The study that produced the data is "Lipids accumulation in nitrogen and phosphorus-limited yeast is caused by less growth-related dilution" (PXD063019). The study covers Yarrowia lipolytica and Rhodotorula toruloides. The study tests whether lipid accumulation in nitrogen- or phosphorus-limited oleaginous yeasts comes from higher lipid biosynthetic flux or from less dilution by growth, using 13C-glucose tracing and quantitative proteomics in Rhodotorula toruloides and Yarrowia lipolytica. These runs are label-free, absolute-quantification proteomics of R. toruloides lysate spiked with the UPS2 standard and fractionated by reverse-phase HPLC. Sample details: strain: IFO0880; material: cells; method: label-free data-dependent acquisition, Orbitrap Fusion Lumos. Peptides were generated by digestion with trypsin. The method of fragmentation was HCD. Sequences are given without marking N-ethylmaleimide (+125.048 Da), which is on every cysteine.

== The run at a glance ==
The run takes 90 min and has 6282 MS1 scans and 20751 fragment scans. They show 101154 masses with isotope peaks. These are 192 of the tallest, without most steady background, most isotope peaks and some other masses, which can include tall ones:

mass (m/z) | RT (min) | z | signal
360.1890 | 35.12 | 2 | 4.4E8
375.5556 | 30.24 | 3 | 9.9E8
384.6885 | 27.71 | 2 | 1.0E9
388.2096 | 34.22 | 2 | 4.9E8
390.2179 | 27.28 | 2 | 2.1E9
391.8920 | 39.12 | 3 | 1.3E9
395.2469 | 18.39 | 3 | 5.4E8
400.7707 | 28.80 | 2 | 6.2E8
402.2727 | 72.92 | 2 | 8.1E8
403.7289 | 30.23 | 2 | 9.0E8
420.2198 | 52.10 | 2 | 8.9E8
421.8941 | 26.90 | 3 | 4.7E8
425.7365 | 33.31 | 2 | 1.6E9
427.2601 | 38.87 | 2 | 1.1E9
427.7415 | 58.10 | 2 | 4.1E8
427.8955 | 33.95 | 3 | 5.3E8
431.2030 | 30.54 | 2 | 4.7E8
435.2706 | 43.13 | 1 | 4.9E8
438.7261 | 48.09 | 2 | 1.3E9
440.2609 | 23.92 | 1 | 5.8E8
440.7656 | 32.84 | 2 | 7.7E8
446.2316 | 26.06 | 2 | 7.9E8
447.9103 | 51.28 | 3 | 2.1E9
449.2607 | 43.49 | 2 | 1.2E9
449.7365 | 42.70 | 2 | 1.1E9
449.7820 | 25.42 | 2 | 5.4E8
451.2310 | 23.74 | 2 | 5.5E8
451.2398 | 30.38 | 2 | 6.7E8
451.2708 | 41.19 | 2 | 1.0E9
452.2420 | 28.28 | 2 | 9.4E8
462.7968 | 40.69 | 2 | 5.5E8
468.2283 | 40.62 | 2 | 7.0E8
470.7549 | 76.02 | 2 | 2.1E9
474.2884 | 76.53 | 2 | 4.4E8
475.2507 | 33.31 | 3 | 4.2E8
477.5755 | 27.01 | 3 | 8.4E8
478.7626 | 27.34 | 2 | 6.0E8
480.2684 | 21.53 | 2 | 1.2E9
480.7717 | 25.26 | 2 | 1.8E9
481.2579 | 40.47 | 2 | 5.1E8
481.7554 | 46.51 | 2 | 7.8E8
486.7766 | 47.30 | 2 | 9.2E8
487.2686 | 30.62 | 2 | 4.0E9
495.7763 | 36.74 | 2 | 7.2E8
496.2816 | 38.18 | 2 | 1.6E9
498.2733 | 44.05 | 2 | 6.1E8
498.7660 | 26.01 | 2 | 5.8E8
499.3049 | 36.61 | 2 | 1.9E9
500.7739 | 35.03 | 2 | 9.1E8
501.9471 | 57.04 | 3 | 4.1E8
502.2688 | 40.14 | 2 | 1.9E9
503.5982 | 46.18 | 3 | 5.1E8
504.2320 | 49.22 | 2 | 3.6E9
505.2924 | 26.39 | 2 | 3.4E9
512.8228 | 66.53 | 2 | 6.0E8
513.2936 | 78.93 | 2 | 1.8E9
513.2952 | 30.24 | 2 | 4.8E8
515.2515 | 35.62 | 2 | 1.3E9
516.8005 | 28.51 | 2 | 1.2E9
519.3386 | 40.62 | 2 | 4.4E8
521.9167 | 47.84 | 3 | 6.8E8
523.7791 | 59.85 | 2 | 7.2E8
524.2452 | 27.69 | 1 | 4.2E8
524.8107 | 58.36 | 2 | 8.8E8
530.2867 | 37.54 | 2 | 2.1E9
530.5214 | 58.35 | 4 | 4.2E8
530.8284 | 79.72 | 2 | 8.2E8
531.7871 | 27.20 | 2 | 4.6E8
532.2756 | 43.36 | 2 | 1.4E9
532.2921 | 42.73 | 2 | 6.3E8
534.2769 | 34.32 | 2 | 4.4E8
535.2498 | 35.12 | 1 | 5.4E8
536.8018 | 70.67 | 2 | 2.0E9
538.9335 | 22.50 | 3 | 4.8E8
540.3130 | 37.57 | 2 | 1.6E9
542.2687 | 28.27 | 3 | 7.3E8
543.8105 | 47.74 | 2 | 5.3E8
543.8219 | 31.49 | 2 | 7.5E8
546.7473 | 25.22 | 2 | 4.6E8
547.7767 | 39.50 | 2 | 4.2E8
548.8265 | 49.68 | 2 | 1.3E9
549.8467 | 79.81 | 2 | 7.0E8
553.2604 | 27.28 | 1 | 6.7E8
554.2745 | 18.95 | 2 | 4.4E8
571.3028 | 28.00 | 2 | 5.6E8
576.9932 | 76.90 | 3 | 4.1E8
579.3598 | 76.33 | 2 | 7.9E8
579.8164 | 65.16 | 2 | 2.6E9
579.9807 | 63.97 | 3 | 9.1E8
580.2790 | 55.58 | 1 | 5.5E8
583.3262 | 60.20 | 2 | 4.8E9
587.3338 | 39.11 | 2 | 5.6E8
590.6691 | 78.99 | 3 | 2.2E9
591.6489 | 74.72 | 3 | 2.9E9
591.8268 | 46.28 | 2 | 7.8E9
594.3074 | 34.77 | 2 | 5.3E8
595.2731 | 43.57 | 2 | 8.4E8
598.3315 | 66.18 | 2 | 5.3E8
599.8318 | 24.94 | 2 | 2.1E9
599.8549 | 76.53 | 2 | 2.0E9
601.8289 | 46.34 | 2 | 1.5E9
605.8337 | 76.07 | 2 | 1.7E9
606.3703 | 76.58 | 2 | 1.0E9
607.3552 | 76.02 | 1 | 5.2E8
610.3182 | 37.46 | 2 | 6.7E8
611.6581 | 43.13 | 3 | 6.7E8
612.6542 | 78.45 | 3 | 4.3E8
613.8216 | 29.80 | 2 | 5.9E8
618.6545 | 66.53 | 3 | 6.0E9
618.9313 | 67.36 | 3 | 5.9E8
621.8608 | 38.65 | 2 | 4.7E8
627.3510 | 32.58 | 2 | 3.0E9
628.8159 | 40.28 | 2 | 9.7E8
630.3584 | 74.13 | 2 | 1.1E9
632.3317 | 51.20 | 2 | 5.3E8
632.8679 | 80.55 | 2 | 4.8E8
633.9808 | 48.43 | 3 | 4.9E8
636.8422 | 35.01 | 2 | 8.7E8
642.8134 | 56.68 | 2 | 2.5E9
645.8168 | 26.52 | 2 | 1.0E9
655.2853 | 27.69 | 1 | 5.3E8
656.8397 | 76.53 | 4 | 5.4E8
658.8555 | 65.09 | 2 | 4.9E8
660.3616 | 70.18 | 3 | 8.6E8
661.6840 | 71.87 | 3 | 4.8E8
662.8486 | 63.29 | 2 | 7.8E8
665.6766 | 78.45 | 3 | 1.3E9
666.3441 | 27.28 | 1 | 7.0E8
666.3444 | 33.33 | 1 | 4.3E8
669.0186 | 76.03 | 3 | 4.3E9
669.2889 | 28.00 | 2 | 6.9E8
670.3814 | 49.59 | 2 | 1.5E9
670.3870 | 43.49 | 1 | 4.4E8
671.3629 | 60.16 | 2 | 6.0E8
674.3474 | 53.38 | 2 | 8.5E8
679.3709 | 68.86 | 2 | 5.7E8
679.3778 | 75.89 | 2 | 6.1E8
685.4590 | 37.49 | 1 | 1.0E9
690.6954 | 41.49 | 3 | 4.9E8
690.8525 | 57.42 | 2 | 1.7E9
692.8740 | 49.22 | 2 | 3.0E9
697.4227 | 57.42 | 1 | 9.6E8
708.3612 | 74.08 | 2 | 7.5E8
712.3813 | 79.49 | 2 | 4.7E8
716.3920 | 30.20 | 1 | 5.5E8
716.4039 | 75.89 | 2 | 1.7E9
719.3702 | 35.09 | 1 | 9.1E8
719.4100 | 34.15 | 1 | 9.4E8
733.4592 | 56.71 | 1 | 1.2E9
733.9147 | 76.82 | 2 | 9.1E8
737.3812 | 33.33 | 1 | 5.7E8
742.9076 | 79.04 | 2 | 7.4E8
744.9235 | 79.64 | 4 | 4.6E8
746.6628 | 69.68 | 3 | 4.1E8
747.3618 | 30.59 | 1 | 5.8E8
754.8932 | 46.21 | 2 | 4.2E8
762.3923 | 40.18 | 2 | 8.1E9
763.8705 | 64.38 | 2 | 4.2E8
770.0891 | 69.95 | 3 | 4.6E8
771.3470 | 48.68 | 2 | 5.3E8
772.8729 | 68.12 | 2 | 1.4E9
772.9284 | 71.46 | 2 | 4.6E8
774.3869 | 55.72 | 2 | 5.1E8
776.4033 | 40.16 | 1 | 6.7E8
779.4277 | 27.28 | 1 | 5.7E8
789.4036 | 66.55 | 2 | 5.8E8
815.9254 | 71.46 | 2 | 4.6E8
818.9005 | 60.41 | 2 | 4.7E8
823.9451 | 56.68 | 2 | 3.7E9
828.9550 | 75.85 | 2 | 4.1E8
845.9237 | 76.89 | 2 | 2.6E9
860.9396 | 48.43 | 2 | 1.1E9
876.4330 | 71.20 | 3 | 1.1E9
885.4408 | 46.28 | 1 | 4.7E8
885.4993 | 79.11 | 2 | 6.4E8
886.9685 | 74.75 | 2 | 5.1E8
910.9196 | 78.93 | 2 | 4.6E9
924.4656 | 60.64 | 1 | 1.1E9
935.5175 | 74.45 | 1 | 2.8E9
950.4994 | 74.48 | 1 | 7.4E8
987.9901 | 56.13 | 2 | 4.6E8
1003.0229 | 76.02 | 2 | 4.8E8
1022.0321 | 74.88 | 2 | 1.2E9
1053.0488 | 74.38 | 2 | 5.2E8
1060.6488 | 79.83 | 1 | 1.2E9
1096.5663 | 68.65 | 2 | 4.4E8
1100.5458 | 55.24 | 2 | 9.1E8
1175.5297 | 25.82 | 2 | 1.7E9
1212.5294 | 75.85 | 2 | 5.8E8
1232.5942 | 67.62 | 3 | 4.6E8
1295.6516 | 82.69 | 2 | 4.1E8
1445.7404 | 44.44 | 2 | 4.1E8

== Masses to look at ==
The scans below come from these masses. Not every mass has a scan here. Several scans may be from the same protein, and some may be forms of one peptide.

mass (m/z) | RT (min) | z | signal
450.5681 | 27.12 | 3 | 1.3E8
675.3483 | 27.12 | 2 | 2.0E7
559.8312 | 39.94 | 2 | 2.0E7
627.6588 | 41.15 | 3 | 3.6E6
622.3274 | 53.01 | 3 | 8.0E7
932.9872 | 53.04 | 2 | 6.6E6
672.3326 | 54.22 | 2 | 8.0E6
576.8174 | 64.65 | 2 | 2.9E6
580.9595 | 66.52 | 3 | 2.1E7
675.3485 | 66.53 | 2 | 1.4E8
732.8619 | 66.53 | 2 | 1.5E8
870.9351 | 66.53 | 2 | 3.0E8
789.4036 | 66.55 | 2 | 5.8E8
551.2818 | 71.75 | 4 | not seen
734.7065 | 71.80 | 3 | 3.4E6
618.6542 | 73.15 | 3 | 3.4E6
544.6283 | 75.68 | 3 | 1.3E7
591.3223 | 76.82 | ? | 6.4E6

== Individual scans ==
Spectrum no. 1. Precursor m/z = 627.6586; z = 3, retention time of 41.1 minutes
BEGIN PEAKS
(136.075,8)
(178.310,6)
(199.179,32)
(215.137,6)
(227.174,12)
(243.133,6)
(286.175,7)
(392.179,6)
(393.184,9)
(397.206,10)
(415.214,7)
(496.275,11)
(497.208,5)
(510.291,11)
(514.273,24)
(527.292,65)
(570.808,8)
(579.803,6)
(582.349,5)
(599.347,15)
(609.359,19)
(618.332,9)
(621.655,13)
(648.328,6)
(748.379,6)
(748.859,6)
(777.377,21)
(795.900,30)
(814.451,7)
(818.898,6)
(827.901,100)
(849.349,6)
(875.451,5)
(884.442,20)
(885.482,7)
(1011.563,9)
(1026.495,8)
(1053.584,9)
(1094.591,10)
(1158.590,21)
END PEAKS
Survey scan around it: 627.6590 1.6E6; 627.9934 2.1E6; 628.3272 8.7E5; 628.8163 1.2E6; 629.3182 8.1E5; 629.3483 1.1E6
Putative IDs:
1) LLTGNSHPELAQM(ox)VAQR	strong
Explained peaks:
BEGIN PEAKS
(136.075,8) [unknown]
(178.310,6) [unknown]
(199.179,32) [a2]
(215.137,6) [LT internal]
(227.174,12) [b2]
(243.133,6) [EL internal]
(286.175,7) [unknown]
(392.179,6) [unknown]
(393.184,9) [unknown]
(397.206,10) [unknown]
(415.214,7) [unknown]
(496.275,11) [unknown]
(497.208,5) [unknown]
(510.291,11) [unknown]
(514.273,24) [unknown]
(527.292,65) [unknown]
(570.808,8) [unknown]
(579.803,6) [y10^2+]
(582.349,5) [unknown]
(599.347,15) [unknown]
(609.359,19) [unknown]
(618.332,9) [unknown]
(621.655,13) [p-H2O^3+]
(648.328,6) [y11^2+]
(748.379,6) [y6]
(748.859,6) [y13^2+]
(777.377,21) [y14^2+]
(795.900,30) [y15-CH4SO^2+]
(814.451,7) [unknown]
(818.898,6) [y15-H2O^2+]
(827.901,100) [y15^2+]
(849.349,6) [unknown]
(875.451,5) [unknown]
(884.442,20) [y16^2+]
(885.482,7) [unknown]
(1011.563,9) [unknown]
(1026.495,8) [unknown]
(1053.584,9) [unknown]
(1094.591,10) [y10-CH4SO]
(1158.590,21) [y10]
END PEAKS

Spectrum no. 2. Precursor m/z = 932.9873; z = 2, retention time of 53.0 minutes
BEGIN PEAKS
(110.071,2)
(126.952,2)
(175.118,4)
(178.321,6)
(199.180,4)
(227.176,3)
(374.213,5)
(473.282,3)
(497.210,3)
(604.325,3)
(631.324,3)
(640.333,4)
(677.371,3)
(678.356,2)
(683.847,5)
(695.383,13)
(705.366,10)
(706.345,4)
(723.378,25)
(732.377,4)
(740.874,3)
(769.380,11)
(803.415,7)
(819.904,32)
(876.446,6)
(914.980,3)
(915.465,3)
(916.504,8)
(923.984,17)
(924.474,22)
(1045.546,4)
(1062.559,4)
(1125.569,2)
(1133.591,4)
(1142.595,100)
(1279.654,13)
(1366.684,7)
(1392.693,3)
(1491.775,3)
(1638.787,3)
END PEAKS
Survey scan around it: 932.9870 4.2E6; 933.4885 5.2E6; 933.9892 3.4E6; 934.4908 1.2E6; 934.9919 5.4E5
Relative to scan 1, this peptide measures about 15.99 Da lighter. The peaks in common include that scan's b2. Shifted by that mass, divided by the ion's charge: scan 1's y6 to 732.377, y10 to 1142.595, y11^2+ to 640.333, y13^2+ to 740.874, y14^2+ to 769.380.
Putative IDs:
1) LLTGNSHPELAQMVAQR	very strong
Explained peaks:
BEGIN PEAKS
(110.071,2) [Imm-H]
(126.952,2) [unknown]
(175.118,4) [y1]
(178.321,6) [unknown]
(199.180,4) [a2]
(227.176,3) [b2]
(374.213,5) [y3]
(473.282,3) [y4]
(497.210,3) [unknown]
(604.325,3) [y5]
(631.324,3) [b12^2+]
(640.333,4) [y11^2+]
(677.371,3) [unknown]
(678.356,2) [unknown]
(683.847,5) [y12^2+]
(695.383,13) [a7]
(705.366,10) [b7-H2O]
(706.345,4) [b7-NH3]
(723.378,25) [b7]
(732.377,4) [y6]
(740.874,3) [y13^2+]
(769.380,11) [y14^2+]
(803.415,7) [y7]
(819.904,32) [y15^2+]
(876.446,6) [y16^2+]
(914.980,3) [unknown]
(915.465,3) [unknown]
(916.504,8) [y8]
(923.984,17) [p-H2O^2+]
(924.474,22) [p-NH3^2+]
(1045.546,4) [y9]
(1062.559,4) [b10]
(1125.569,2) [y10-NH3]
(1133.591,4) [b11]
(1142.595,100) [y10]
(1279.654,13) [y11]
(1366.684,7) [y12]
(1392.693,3) [b13]
(1491.775,3) [b14]
(1638.787,3) [y15]
END PEAKS

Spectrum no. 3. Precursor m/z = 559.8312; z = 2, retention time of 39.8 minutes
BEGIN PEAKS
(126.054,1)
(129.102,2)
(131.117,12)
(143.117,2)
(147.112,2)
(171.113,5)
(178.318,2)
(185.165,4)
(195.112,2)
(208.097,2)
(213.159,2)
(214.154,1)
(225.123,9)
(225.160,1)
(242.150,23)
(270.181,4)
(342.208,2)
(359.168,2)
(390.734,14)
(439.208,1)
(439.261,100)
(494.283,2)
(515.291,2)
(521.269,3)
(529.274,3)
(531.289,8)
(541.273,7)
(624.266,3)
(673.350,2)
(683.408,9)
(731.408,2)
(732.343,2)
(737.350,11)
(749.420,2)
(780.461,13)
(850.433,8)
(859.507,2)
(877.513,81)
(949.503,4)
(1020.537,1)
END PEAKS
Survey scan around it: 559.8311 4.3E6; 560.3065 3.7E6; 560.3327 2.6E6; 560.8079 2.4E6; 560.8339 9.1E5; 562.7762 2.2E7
Putative IDs:
1) LQPPPQTPLK	strong
Explained peaks:
BEGIN PEAKS
(126.054,1) [unknown]
(129.102,2) [y1-H2O]
(131.117,12) [unknown]
(143.117,2) [unknown]
(147.112,2) [y1]
(171.113,5) [unknown]
(178.318,2) [unknown]
(185.165,4) [unknown]
(195.112,2) [PP internal]
(208.097,2) [unknown]
(213.159,2) [unknown]
(214.154,1) [a2]
(225.123,9) [b2-NH3]
(225.160,1) [unknown]
(242.150,23) [b2]
(270.181,4) [unknown]
(342.208,2) [y6^2+]
(359.168,2) [unknown]
(390.734,14) [y7^2+]
(439.208,1) [unknown]
(439.261,100) [y8^2+]
(494.283,2) [y9-H2O^2+]
(515.291,2) [unknown]
(521.269,3) [PPPQT internal]
(529.274,3) [unknown]
(531.289,8) [unknown]
(541.273,7) [unknown]
(624.266,3) [unknown]
(673.350,2) [unknown]
(683.408,9) [y6]
(731.408,2) [unknown]
(732.343,2) [unknown]
(737.350,11) [unknown]
(749.420,2) [unknown]
(780.461,13) [y7]
(850.433,8) [unknown]
(859.507,2) [y8-H2O]
(877.513,81) [y8]
(949.503,4) [unknown]
(1020.537,1) [unknown]
END PEAKS
Likely co-fragmented peptide: VAVIIDNM(ox)TK [z=2] - b2 171.113, b3 270.181, y5 624.266, y6 737.350, y7 850.433, y8 949.503, y9 1020.537

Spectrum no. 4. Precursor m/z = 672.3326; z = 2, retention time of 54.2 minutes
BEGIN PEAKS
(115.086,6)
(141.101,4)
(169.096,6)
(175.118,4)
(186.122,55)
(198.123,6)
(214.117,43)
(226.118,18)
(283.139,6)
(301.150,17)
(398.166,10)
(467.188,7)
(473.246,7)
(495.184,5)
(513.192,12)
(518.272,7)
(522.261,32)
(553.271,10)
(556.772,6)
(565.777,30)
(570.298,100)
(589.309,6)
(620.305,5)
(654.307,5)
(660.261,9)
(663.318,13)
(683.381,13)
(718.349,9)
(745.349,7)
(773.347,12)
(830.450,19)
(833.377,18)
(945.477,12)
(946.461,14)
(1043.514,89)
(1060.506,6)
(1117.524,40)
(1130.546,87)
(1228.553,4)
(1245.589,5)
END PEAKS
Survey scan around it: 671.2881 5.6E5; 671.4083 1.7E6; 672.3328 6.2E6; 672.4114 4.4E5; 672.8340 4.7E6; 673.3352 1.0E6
Putative IDs:
1) NVSPLDEAGAGWK	very strong
Explained peaks:
BEGIN PEAKS
(115.086,6) [unknown]
(141.101,4) [unknown]
(169.096,6) [unknown]
(175.118,4) [unknown]
(186.122,55) [a2]
(198.123,6) [unknown]
(214.117,43) [b2]
(226.118,18) [unknown]
(283.139,6) [b3-H2O]
(301.150,17) [b3]
(398.166,10) [unknown]
(467.188,7) [unknown]
(473.246,7) [unknown]
(495.184,5) [unknown]
(513.192,12) [unknown]
(518.272,7) [y5]
(522.261,32) [y10^2+]
(553.271,10) [unknown]
(556.772,6) [y11-H2O^2+]
(565.777,30) [y11^2+]
(570.298,100) [unknown]
(589.309,6) [y6]
(620.305,5) [unknown]
(654.307,5) [unknown]
(660.261,9) [unknown]
(663.318,13) [unknown]
(683.381,13) [unknown]
(718.349,9) [y7]
(745.349,7) [unknown]
(773.347,12) [unknown]
(830.450,19) [unknown]
(833.377,18) [y8]
(945.477,12) [unknown]
(946.461,14) [y9]
(1043.514,89) [y10]
(1060.506,6) [unknown]
(1117.524,40) [unknown]
(1130.546,87) [y11]
(1228.553,4) [unknown]
(1245.589,5) [unknown]
END PEAKS

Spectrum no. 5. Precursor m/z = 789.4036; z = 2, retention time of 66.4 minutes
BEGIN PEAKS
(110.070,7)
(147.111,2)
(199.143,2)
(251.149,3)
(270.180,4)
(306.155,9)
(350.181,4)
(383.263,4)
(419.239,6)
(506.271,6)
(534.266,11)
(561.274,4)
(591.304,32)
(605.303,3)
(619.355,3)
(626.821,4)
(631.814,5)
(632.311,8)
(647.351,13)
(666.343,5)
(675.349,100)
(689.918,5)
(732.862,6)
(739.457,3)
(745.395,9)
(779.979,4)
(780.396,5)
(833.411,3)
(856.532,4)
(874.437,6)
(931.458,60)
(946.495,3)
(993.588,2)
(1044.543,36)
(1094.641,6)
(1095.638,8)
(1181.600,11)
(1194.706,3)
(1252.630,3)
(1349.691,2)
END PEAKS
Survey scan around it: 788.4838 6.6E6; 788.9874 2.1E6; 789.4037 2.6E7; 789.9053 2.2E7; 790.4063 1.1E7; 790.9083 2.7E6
Putative IDs:
1) LDPAHLGEIANANSR	very strong
Explained peaks:
BEGIN PEAKS
(110.070,7) [Imm-H]
(147.111,2) [unknown]
(199.143,2) [unknown]
(251.149,3) [HL internal]
(270.180,4) [unknown]
(306.155,9) [PAH internal]
(350.181,4) [unknown]
(383.263,4) [unknown]
(419.239,6) [PAHL internal]
(506.271,6) [a5]
(534.266,11) [b5]
(561.274,4) [y5]
(591.304,32) [y11^2+]
(605.303,3) [PAHLGE internal]
(619.355,3) [a6]
(626.821,4) [y12^2+]
(631.814,5) [unknown]
(632.311,8) [y6]
(647.351,13) [b6]
(666.343,5) [y13-H2O^2+]
(675.349,100) [y13^2+]
(689.918,5) [unknown]
(732.862,6) [y14^2+]
(739.457,3) [unknown]
(745.395,9) [y7]
(779.979,4) [unknown]
(780.396,5) [p-H2O^2+]
(833.411,3) [b8]
(856.532,4) [unknown]
(874.437,6) [y8]
(931.458,60) [y9]
(946.495,3) [b9]
(993.588,2) [unknown]
(1044.543,36) [y10]
(1094.641,6) [unknown]
(1095.638,8) [unknown]
(1181.600,11) [y11]
(1194.706,3) [unknown]
(1252.630,3) [y12]
(1349.691,2) [y13]
END PEAKS

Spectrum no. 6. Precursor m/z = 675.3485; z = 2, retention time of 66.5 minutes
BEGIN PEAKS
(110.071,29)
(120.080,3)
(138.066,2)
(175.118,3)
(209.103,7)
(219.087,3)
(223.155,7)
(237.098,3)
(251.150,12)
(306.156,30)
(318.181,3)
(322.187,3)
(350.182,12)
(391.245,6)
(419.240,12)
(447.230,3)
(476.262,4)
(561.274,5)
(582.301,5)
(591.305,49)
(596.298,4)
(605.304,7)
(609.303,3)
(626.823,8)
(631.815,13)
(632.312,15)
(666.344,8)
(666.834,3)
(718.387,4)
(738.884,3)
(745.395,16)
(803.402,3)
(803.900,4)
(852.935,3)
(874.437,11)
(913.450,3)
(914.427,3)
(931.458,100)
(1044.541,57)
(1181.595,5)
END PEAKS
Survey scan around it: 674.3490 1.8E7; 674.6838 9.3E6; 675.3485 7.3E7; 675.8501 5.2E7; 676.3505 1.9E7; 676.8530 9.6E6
Against scan 5, the neutral mass is about 228.11 Da lighter. The two peak together, so the shorter may have broken off the longer in the ion source. Recurring here: that scan's y6, y7, y8, y9, y10, y11, y11^2+ and y12^2+. Moved by the same mass: scan 5's b5 to 306.156 (b3 here), b6 to 419.240 (b4 here), b8 to 605.304 (b6 here), b9 to 718.387 (b7 here).
Putative IDs:
1) PAHLGEIANANSR	very strong
Explained peaks:
BEGIN PEAKS
(110.071,29) [Imm-H]
(120.080,3) [unknown]
(138.066,2) [unknown]
(175.118,3) [y1]
(209.103,7) [AH internal]
(219.087,3) [unknown]
(223.155,7) [HL-CO internal]
(237.098,3) [unknown]
(251.150,12) [HL internal]
(306.156,30) [b3]
(318.181,3) [unknown]
(322.187,3) [AHL internal]
(350.182,12) [unknown]
(391.245,6) [a4]
(419.240,12) [b4]
(447.230,3) [y4]
(476.262,4) [b5]
(561.274,5) [y5]
(582.301,5) [y11-H2O^2+]
(591.305,49) [y11^2+]
(596.298,4) [unknown]
(605.304,7) [b6]
(609.303,3) [unknown]
(626.823,8) [y12^2+]
(631.815,13) [unknown]
(632.312,15) [y6]
(666.344,8) [p-H2O^2+]
(666.834,3) [p-NH3^2+]
(718.387,4) [b7]
(738.884,3) [unknown]
(745.395,16) [y7]
(803.402,3) [unknown]
(803.900,4) [unknown]
(852.935,3) [unknown]
(874.437,11) [y8]
(913.450,3) [y9-H2O]
(914.427,3) [y9-NH3]
(931.458,100) [y9]
(1044.541,57) [y10]
(1181.595,5) [y11]
END PEAKS

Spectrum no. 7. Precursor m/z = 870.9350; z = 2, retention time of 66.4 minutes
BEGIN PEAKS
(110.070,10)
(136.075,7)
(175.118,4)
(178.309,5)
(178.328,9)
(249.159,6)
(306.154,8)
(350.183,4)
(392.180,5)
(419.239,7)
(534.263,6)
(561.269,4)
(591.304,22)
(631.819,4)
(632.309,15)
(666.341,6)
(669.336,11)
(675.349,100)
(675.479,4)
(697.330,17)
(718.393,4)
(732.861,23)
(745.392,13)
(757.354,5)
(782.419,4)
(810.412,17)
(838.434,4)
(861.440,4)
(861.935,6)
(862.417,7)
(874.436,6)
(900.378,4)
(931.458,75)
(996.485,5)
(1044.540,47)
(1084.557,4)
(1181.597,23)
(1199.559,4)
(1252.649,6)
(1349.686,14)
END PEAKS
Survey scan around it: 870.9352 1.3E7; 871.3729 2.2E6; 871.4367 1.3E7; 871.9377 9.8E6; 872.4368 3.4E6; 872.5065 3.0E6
Relative to scan 5, the neutral mass is about 163.06 Da heavier. The two peak together, so the shorter may have broken off the longer in the ion source. The peaks in common include scan 5's y9, y10, y11, y11^2+, y12, y13, y13^2+ and y14^2+. Shifted by that mass: that scan's b5 to 697.330 (b6 here), b6 to 810.412 (b7 here), b8 to 996.485 (b9 here).
Putative IDs:
1) YLDPAHLGEIANANSR	very strong
Explained peaks:
BEGIN PEAKS
(110.070,10) [Imm-H]
(136.075,7) [Imm-Y]
(175.118,4) [y1]
(178.309,5) [unknown]
(178.328,9) [unknown]
(249.159,6) [a2]
(306.154,8) [PAH internal]
(350.183,4) [unknown]
(392.180,5) [b3]
(419.239,7) [PAHL internal]
(534.263,6) [unknown]
(561.269,4) [y5]
(591.304,22) [y11^2+]
(631.819,4) [unknown]
(632.309,15) [y6]
(666.341,6) [y13-H2O^2+]
(669.336,11) [a6]
(675.349,100) [y13^2+]
(675.479,4) [unknown]
(697.330,17) [b6]
(718.393,4) [unknown]
(732.861,23) [y14^2+]
(745.392,13) [y7]
(757.354,5) [unknown]
(782.419,4) [a7]
(810.412,17) [b7]
(838.434,4) [unknown]
(861.440,4) [unknown]
(861.935,6) [p-H2O^2+]
(862.417,7) [p-NH3^2+]
(874.436,6) [y8]
(900.378,4) [unknown]
(931.458,75) [y9]
(996.485,5) [b9]
(1044.540,47) [y10]
(1084.557,4) [unknown]
(1181.597,23) [y11]
(1199.559,4) [unknown]
(1252.649,6) [y12]
(1349.686,14) [y13]
END PEAKS

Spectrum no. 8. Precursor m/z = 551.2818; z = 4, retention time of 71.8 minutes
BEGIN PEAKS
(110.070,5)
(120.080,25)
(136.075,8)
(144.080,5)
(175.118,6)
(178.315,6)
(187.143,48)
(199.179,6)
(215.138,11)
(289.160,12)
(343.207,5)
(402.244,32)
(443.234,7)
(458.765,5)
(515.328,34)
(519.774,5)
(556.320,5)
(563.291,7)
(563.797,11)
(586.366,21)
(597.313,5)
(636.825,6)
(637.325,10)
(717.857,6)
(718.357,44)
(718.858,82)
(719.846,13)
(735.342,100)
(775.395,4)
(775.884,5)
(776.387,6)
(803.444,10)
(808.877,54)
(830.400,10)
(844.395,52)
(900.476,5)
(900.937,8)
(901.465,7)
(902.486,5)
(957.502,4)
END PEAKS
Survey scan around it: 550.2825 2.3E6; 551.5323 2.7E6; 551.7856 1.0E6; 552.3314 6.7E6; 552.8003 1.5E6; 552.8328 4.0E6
Putative IDs:
1) RATNLADRLDCDFALINR	very strong
Explained peaks:
BEGIN PEAKS
(110.070,5) [unknown]
(120.080,25) [Imm-F]
(136.075,8) [unknown]
(144.080,5) [unknown]
(175.118,6) [y1]
(178.315,6) [unknown]
(187.143,48) [unknown]
(199.179,6) [unknown]
(215.138,11) [unknown]
(289.160,12) [y2]
(343.207,5) [unknown]
(402.244,32) [y3]
(443.234,7) [b4]
(458.765,5) [unknown]
(515.328,34) [y4]
(519.774,5) [unknown]
(556.320,5) [b5]
(563.291,7) [unknown]
(563.797,11) [b10^2+]
(586.366,21) [y5]
(597.313,5) [unknown]
(636.825,6) [unknown]
(637.325,10) [unknown]
(717.857,6) [unknown]
(718.357,44) [unknown]
(718.858,82) [unknown]
(719.846,13) [unknown]
(735.342,100) [b12^2+]
(775.395,4) [unknown]
(775.884,5) [unknown]
(776.387,6) [unknown]
(803.444,10) [unknown]
(808.877,54) [b13^2+]
(830.400,10) [unknown]
(844.395,52) [b14^2+]
(900.476,5) [unknown]
(900.937,8) [b15^2+]
(901.465,7) [unknown]
(902.486,5) [unknown]
(957.502,4) [unknown]
END PEAKS

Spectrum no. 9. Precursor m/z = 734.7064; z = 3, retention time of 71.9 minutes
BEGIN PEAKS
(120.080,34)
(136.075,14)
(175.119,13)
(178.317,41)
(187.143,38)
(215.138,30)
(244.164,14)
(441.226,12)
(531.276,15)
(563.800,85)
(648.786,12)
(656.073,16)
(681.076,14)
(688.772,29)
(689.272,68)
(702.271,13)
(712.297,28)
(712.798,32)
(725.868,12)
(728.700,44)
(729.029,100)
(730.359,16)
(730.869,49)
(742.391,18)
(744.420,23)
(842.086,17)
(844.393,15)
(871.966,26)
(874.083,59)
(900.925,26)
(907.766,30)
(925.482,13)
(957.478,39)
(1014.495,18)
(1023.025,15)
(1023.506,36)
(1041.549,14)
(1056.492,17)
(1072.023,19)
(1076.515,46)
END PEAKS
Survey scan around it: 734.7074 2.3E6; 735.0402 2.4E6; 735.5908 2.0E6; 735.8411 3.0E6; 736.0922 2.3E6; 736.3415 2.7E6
The same neutral mass as scan 8, at another charge and at about the same time. Shared peaks include scan 8's b10^2+, b14^2+, b15^2+ and y1.
Putative IDs:
1) RATNLADRLDCDFALINR	strong
Explained peaks:
BEGIN PEAKS
(120.080,34) [Imm-F]
(136.075,14) [unknown]
(175.119,13) [y1]
(178.317,41) [unknown]
(187.143,38) [unknown]
(215.138,30) [unknown]
(244.164,14) [unknown]
(441.226,12) [b8-NH3^2+]
(531.276,15) [unknown]
(563.800,85) [b10^2+]
(648.786,12) [unknown]
(656.073,16) [unknown]
(681.076,14) [unknown]
(688.772,29) [unknown]
(689.272,68) [unknown]
(702.271,13) [unknown]
(712.297,28) [unknown]
(712.798,32) [unknown]
(725.868,12) [unknown]
(728.700,44) [p-H2O^3+]
(729.029,100) [p-NH3^3+]
(730.359,16) [unknown]
(730.869,49) [y11^2+]
(742.391,18) [b7]
(744.420,23) [unknown]
(842.086,17) [unknown]
(844.393,15) [b14^2+]
(871.966,26) [unknown]
(874.083,59) [unknown]
(900.925,26) [b15^2+]
(907.766,30) [unknown]
(925.482,13) [unknown]
(957.478,39) [b16^2+]
(1014.495,18) [b17^2+]
(1023.025,15) [unknown]
(1023.506,36) [y17^2+]
(1041.549,14) [unknown]
(1056.492,17) [unknown]
(1072.023,19) [unknown]
(1076.515,46) [y8]
END PEAKS

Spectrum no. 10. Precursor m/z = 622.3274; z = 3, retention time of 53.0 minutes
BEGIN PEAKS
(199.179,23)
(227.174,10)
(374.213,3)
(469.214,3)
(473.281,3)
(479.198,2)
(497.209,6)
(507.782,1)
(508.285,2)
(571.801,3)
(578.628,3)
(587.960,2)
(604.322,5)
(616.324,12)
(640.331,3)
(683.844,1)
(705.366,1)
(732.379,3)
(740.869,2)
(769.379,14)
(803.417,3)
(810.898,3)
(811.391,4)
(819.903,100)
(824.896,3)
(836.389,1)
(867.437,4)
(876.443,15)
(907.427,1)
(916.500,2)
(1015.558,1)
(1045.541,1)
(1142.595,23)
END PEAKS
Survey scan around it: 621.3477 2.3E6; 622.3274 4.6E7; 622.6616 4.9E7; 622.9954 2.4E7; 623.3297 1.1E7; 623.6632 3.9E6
The same neutral mass as scan 2, in a different charge state and at about the same time. Shared peaks include that scan's y9, y10, y11^2+, y12^2+, y13^2+, y14^2+, y15^2+ and y16^2+.
Putative IDs:
1) LLTGNSHPELAQMVAQR	very strong
Explained peaks:
BEGIN PEAKS
(199.179,23) [a2]
(227.174,10) [b2]
(374.213,3) [y3]
(469.214,3) [unknown]
(473.281,3) [y4]
(479.198,2) [unknown]
(497.209,6) [unknown]
(507.782,1) [unknown]
(508.285,2) [unknown]
(571.801,3) [y10^2+]
(578.628,3) [unknown]
(587.960,2) [unknown]
(604.322,5) [y5]
(616.324,12) [p-H2O^3+]
(640.331,3) [y11^2+]
(683.844,1) [y12^2+]
(705.366,1) [b7-H2O]
(732.379,3) [y6]
(740.869,2) [y13^2+]
(769.379,14) [y14^2+]
(803.417,3) [y7]
(810.898,3) [y15-H2O^2+]
(811.391,4) [y15-NH3^2+]
(819.903,100) [y15^2+]
(824.896,3) [unknown]
(836.389,1) [unknown]
(867.437,4) [y16-H2O^2+]
(876.443,15) [y16^2+]
(907.427,1) [unknown]
(916.500,2) [y8]
(1015.558,1) [unknown]
(1045.541,1) [y9]
(1142.595,23) [y10]
END PEAKS

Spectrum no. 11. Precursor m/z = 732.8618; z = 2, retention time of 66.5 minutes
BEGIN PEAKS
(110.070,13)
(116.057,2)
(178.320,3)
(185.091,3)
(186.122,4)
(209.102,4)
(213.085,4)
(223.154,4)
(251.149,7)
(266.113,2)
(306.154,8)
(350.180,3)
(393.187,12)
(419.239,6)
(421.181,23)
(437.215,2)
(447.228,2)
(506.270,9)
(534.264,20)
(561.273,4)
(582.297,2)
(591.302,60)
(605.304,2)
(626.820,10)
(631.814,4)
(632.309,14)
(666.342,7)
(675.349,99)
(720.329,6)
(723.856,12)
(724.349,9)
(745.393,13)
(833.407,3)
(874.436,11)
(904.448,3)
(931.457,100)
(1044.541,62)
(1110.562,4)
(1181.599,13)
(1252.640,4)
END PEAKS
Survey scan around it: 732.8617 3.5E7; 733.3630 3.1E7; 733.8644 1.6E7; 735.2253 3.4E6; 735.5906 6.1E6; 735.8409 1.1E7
Against scan 5, this peptide measures about 113.08 Da lighter. The two peak together, so the shorter may have broken off the longer in the ion source. Shared peaks include that scan's y8, y9, y10, y11, y11^2+, y12, y12^2+ and y13^2+. Shifted by that mass: that scan's b5 to 421.181 (b4 here), b6 to 534.264 (b5 here), b8 to 720.329 (b7 here), b9 to 833.407 (b8 here).
Putative IDs:
1) DPAHLGEIANANSR	very strong
Explained peaks:
BEGIN PEAKS
(110.070,13) [Imm-H]
(116.057,2) [unknown]
(178.320,3) [unknown]
(185.091,3) [a2]
(186.122,4) [unknown]
(209.102,4) [AH internal]
(213.085,4) [b2]
(223.154,4) [HL-CO internal]
(251.149,7) [HL internal]
(266.113,2) [b3-H2O]
(306.154,8) [PAH internal]
(350.180,3) [unknown]
(393.187,12) [a4]
(419.239,6) [PAHL internal]
(421.181,23) [b4]
(437.215,2) [HLGE internal]
(447.228,2) [y4]
(506.270,9) [a5]
(534.264,20) [b5]
(561.273,4) [y5]
(582.297,2) [y11-H2O^2+]
(591.302,60) [y11^2+]
(605.304,2) [PAHLGE internal]
(626.820,10) [y12^2+]
(631.814,4) [unknown]
(632.309,14) [y6]
(666.342,7) [y13-H2O^2+]
(675.349,99) [y13^2+]
(720.329,6) [b7]
(723.856,12) [p-H2O^2+]
(724.349,9) [p-NH3^2+]
(745.393,13) [y7]
(833.407,3) [b8]
(874.436,11) [y8]
(904.448,3) [b9]
(931.457,100) [y9]
(1044.541,62) [y10]
(1110.562,4) [unknown]
(1181.599,13) [y11]
(1252.640,4) [y12]
END PEAKS

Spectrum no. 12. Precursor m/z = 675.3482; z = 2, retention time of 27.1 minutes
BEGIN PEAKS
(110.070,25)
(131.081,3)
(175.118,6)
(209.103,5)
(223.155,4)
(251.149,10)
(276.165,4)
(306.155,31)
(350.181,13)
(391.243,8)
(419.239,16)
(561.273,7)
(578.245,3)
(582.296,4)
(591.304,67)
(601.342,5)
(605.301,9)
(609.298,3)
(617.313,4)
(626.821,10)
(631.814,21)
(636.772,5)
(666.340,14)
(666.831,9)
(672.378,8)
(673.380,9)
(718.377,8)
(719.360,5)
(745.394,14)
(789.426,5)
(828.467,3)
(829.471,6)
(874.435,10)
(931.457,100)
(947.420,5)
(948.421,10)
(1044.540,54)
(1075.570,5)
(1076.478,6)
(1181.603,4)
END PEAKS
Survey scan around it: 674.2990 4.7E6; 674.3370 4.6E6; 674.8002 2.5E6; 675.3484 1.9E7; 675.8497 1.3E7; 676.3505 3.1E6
The same precursor as scan 6, but 39 min earlier. Recurring here: that scan's y5, y7, y8, y9, y10, y11, y11^2+ and y12^2+.
Putative IDs:
1) PAHLGEIANANSR	very strong
Explained peaks:
BEGIN PEAKS
(110.070,25) [Imm-H]
(131.081,3) [unknown]
(175.118,6) [y1]
(209.103,5) [AH internal]
(223.155,4) [HL-CO internal]
(251.149,10) [HL internal]
(276.165,4) [unknown]
(306.155,31) [b3]
(350.181,13) [unknown]
(391.243,8) [a4]
(419.239,16) [b4]
(561.273,7) [y5]
(578.245,3) [unknown]
(582.296,4) [y11-H2O^2+]
(591.304,67) [y11^2+]
(601.342,5) [unknown]
(605.301,9) [b6]
(609.298,3) [unknown]
(617.313,4) [unknown]
(626.821,10) [y12^2+]
(631.814,21) [unknown]
(636.772,5) [unknown]
(666.340,14) [p-H2O^2+]
(666.831,9) [p-NH3^2+]
(672.378,8) [unknown]
(673.380,9) [unknown]
(718.377,8) [unknown]
(719.360,5) [unknown]
(745.394,14) [y7]
(789.426,5) [b8]
(828.467,3) [unknown]
(829.471,6) [unknown]
(874.435,10) [y8]
(931.457,100) [y9]
(947.420,5) [unknown]
(948.421,10) [unknown]
(1044.540,54) [y10]
(1075.570,5) [unknown]
(1076.478,6) [unknown]
(1181.603,4) [y11]
END PEAKS

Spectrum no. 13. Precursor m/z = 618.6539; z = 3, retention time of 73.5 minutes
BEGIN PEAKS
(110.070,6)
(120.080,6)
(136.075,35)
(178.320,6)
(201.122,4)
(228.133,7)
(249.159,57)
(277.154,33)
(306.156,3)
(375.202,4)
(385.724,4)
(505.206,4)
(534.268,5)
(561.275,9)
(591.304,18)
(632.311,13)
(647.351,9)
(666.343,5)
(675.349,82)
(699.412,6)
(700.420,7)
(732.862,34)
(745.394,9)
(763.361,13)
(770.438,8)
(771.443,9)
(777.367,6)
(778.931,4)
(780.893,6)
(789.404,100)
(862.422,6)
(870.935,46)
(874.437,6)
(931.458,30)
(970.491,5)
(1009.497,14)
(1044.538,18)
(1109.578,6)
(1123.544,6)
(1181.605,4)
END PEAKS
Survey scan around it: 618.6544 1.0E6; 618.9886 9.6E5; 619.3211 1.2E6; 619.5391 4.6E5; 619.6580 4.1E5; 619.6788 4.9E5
Compared with scan 7, the neutral mass is about 113.08 Da heavier. The peaks in common include scan 7's y7, y8, y9, y10, y11, y11^2+, y13^2+ and y14^2+.
Putative IDs:
1) IYLDPAHLGEIANANSR	very strong
Explained peaks:
BEGIN PEAKS
(110.070,6) [Imm-H]
(120.080,6) [unknown]
(136.075,35) [Imm-Y]
(178.320,6) [unknown]
(201.122,4) [unknown]
(228.133,7) [unknown]
(249.159,57) [a2]
(277.154,33) [b2]
(306.156,3) [PAH internal]
(375.202,4) [unknown]
(385.724,4) [unknown]
(505.206,4) [unknown]
(534.268,5) [unknown]
(561.275,9) [y5]
(591.304,18) [y11^2+]
(632.311,13) [y6]
(647.351,9) [b12^2+]
(666.343,5) [y13-H2O^2+]
(675.349,82) [y13^2+]
(699.412,6) [unknown]
(700.420,7) [unknown]
(732.862,34) [y14^2+]
(745.394,9) [y7]
(763.361,13) [unknown]
(770.438,8) [unknown]
(771.443,9) [unknown]
(777.367,6) [unknown]
(778.931,4) [unknown]
(780.893,6) [y15-NH3^2+]
(789.404,100) [y15^2+]
(862.422,6) [y16-NH3^2+]
(870.935,46) [y16^2+]
(874.437,6) [y8]
(931.458,30) [y9]
(970.491,5) [unknown]
(1009.497,14) [unknown]
(1044.538,18) [y10]
(1109.578,6) [unknown]
(1123.544,6) [unknown]
(1181.605,4) [y11]
END PEAKS

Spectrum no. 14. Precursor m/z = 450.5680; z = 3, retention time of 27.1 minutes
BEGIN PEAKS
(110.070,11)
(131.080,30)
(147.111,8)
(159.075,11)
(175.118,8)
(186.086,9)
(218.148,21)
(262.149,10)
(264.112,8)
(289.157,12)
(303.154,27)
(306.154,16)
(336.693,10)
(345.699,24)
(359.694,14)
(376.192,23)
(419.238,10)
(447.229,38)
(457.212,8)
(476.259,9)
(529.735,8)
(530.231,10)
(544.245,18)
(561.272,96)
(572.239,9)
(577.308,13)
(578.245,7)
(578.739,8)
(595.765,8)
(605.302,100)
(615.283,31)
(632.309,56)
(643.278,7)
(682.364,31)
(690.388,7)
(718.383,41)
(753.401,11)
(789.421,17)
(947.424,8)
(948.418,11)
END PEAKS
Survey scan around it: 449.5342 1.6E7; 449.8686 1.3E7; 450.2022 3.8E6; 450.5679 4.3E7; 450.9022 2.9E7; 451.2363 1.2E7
The same neutral mass as scan 6, in a different charge state, but 39 min earlier. The peaks in common include scan 6's b4, b5, b6, b7, y1, y4, y5 and y6.
Putative IDs:
1) PAHLGEIANANSR	very strong
Explained peaks:
BEGIN PEAKS
(110.070,11) [Imm-H]
(131.080,30) [unknown]
(147.111,8) [unknown]
(159.075,11) [unknown]
(175.118,8) [y1]
(186.086,9) [AN internal]
(218.148,21) [unknown]
(262.149,10) [y2]
(264.112,8) [unknown]
(289.157,12) [unknown]
(303.154,27) [b6^2+]
(306.154,16) [b3]
(336.693,10) [unknown]
(345.699,24) [unknown]
(359.694,14) [b7^2+]
(376.192,23) [y3]
(419.238,10) [b4]
(447.229,38) [y4]
(457.212,8) [unknown]
(476.259,9) [b5]
(529.735,8) [unknown]
(530.231,10) [unknown]
(544.245,18) [y5-NH3]
(561.272,96) [y5]
(572.239,9) [unknown]
(577.308,13) [a6]
(578.245,7) [unknown]
(578.739,8) [unknown]
(595.765,8) [unknown]
(605.302,100) [b6]
(615.283,31) [y6-NH3]
(632.309,56) [y6]
(643.278,7) [unknown]
(682.364,31) [unknown]
(690.388,7) [a7]
(718.383,41) [b7]
(753.401,11) [unknown]
(789.421,17) [b8]
(947.424,8) [unknown]
(948.418,11) [unknown]
END PEAKS

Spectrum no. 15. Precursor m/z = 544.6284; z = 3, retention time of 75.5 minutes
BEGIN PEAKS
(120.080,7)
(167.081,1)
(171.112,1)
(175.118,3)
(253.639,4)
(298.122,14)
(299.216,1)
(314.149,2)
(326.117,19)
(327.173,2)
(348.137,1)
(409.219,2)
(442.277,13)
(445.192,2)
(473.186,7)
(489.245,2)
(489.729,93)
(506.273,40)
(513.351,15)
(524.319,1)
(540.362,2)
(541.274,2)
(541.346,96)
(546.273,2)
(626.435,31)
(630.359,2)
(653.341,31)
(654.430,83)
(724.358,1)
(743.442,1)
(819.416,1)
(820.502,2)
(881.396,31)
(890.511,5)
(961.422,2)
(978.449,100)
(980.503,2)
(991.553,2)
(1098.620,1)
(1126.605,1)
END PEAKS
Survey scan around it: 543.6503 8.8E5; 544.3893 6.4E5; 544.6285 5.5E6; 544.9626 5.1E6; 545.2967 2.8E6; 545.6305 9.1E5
Putative IDs:
1) RITAVIPCFPYAR	very strong
Explained peaks:
BEGIN PEAKS
(120.080,7) [Imm-F]
(167.081,1) [unknown]
(171.112,1) [AV internal]
(175.118,3) [y1]
(253.639,4) [y4^2+]
(298.122,14) [PC-CO internal]
(299.216,1) [unknown]
(314.149,2) [unknown]
(326.117,19) [PC internal]
(327.173,2) [y5^2+]
(348.137,1) [unknown]
(409.219,2) [y3]
(442.277,13) [b4]
(445.192,2) [unknown]
(473.186,7) [PCF internal]
(489.245,2) [y4-NH3]
(489.729,93) [y7^2+]
(506.273,40) [y4]
(513.351,15) [a5]
(524.319,1) [b5-NH3]
(540.362,2) [unknown]
(541.274,2) [unknown]
(541.346,96) [b5]
(546.273,2) [y8^2+]
(626.435,31) [a6]
(630.359,2) [unknown]
(653.341,31) [y5]
(654.430,83) [b6]
(724.358,1) [unknown]
(743.442,1) [unknown]
(819.416,1) [unknown]
(820.502,2) [unknown]
(881.396,31) [y6]
(890.511,5) [unknown]
(961.422,2) [y7-NH3]
(978.449,100) [y7]
(980.503,2) [unknown]
(991.553,2) [unknown]
(1098.620,1) [a9]
(1126.605,1) [b9]
END PEAKS

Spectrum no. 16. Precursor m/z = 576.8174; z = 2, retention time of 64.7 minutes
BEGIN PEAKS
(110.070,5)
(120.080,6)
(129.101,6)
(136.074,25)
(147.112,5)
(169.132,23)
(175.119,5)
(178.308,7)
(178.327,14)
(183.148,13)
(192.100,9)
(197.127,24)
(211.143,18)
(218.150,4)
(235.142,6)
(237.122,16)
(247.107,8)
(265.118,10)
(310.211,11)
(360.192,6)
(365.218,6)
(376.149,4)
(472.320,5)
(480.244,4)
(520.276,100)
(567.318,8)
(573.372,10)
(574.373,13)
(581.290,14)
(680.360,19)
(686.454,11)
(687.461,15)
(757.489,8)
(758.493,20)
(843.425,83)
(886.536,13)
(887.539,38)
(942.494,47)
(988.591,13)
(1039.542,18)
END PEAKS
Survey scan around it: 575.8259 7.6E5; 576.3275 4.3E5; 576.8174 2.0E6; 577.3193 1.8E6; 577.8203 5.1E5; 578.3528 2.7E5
Putative IDs:
1) LPVYVTDFAK	very strong
Explained peaks:
BEGIN PEAKS
(110.070,5) [unknown]
(120.080,6) [Imm-F]
(129.101,6) [y1-H2O]
(136.074,25) [Imm-Y]
(147.112,5) [y1]
(169.132,23) [PV-CO internal]
(175.119,5) [unknown]
(178.308,7) [unknown]
(178.327,14) [unknown]
(183.148,13) [a2]
(192.100,9) [unknown]
(197.127,24) [PV internal]
(211.143,18) [b2]
(218.150,4) [y2]
(235.142,6) [unknown]
(237.122,16) [unknown]
(247.107,8) [unknown]
(265.118,10) [unknown]
(310.211,11) [b3]
(360.192,6) [PVY internal]
(365.218,6) [y3]
(376.149,4) [unknown]
(472.320,5) [unknown]
(480.244,4) [y4]
(520.276,100) [y9^2+]
(567.318,8) [unknown]
(573.372,10) [unknown]
(574.373,13) [unknown]
(581.290,14) [y5]
(680.360,19) [y6]
(686.454,11) [unknown]
(687.461,15) [unknown]
(757.489,8) [unknown]
(758.493,20) [unknown]
(843.425,83) [y7]
(886.536,13) [unknown]
(887.539,38) [unknown]
(942.494,47) [y8]
(988.591,13) [unknown]
(1039.542,18) [y9]
END PEAKS
Likely co-fragmented peptide: YTEALTLALR [z=2] - y1 175.119, b2 265.118, y4 472.320, y5 573.372, y6 686.454, y7 757.489, y8 886.536

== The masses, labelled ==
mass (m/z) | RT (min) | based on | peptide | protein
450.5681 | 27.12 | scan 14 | PAHLGEIANANSR | 60S ribosomal protein l19 (A0A511K6X1)
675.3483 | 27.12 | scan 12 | PAHLGEIANANSR | 60S ribosomal protein l19 (A0A511K6X1)
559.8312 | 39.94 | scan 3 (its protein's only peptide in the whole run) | LQPPPQTPLK | BY PROTMAP: gi|472581430|gb|EMS19169.1| lysophospholipid acyltransferase [Rhodosporidium toruloides NP11] gi|647395382|emb|CDR36752.1| RHTO0S02e06392g1_1 [Rhodosporidium toruloides] (A0A0K3CN22) (rests on one peptide)
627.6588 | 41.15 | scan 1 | LLTGNSHPELAQM(ox)VAQR | ribose-phosphate diphosphokinase (A0A061AWN5)
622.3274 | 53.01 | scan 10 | LLTGNSHPELAQMVAQR | ribose-phosphate diphosphokinase (A0A061AWN5)
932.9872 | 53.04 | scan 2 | LLTGNSHPELAQMVAQR | ribose-phosphate diphosphokinase (A0A061AWN5)
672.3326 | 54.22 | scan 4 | NVSPLDEAGAGWK | FGENESH: predicted gene_4.215 protein (A0A0K3CCD9)
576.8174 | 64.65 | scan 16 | LPVYVTDFAK | FGENESH: predicted gene_4.215 protein (A0A0K3CCD9)
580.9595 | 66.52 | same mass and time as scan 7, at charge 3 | YLDPAHLGEIANANSR | 60S ribosomal protein l19 (A0A511K6X1)
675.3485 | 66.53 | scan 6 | PAHLGEIANANSR | 60S ribosomal protein l19 (A0A511K6X1)
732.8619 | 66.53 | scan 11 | DPAHLGEIANANSR | 60S ribosomal protein l19 (A0A511K6X1)
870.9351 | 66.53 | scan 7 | YLDPAHLGEIANANSR | 60S ribosomal protein l19 (A0A511K6X1)
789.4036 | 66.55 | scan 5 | LDPAHLGEIANANSR | 60S ribosomal protein l19 (A0A511K6X1)
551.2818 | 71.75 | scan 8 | RATNLADRLDCDFALINR | ribose-phosphate diphosphokinase (A0A061AWN5)
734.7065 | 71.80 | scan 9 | RATNLADRLDCDFALINR | ribose-phosphate diphosphokinase (A0A061AWN5)
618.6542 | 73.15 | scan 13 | IYLDPAHLGEIANANSR | 60S ribosomal protein l19 (A0A511K6X1)
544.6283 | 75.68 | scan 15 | RITAVIPCFPYAR | ribose-phosphate diphosphokinase (A0A061AWN5)
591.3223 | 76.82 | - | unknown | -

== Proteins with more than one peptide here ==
- Scans 1, 2, 8, 9, 10 and 15: 3 peptides of ribose-phosphate diphosphokinase (RHTO0S_04e01794g, A0A061AWN5). These scans cover residues 9-25, 140-152 and 233-250 of its 375 residues.
- Scans 4 and 16: 2 peptides of FGENESH: predicted gene_4.215 protein (FGENESH: predicted gene_4.215, A0A0K3CCD9). These scans cover residues 15-27 and 1053-1062 of its 2233 residues.
- Scans 5, 6, 7, 11, 12, 13 and 14: 5 peptides of 60S ribosomal protein l19 (Rt10032_c01g0106, A0A511K6X1). These scans cover residues 22-38 of its 202 residues.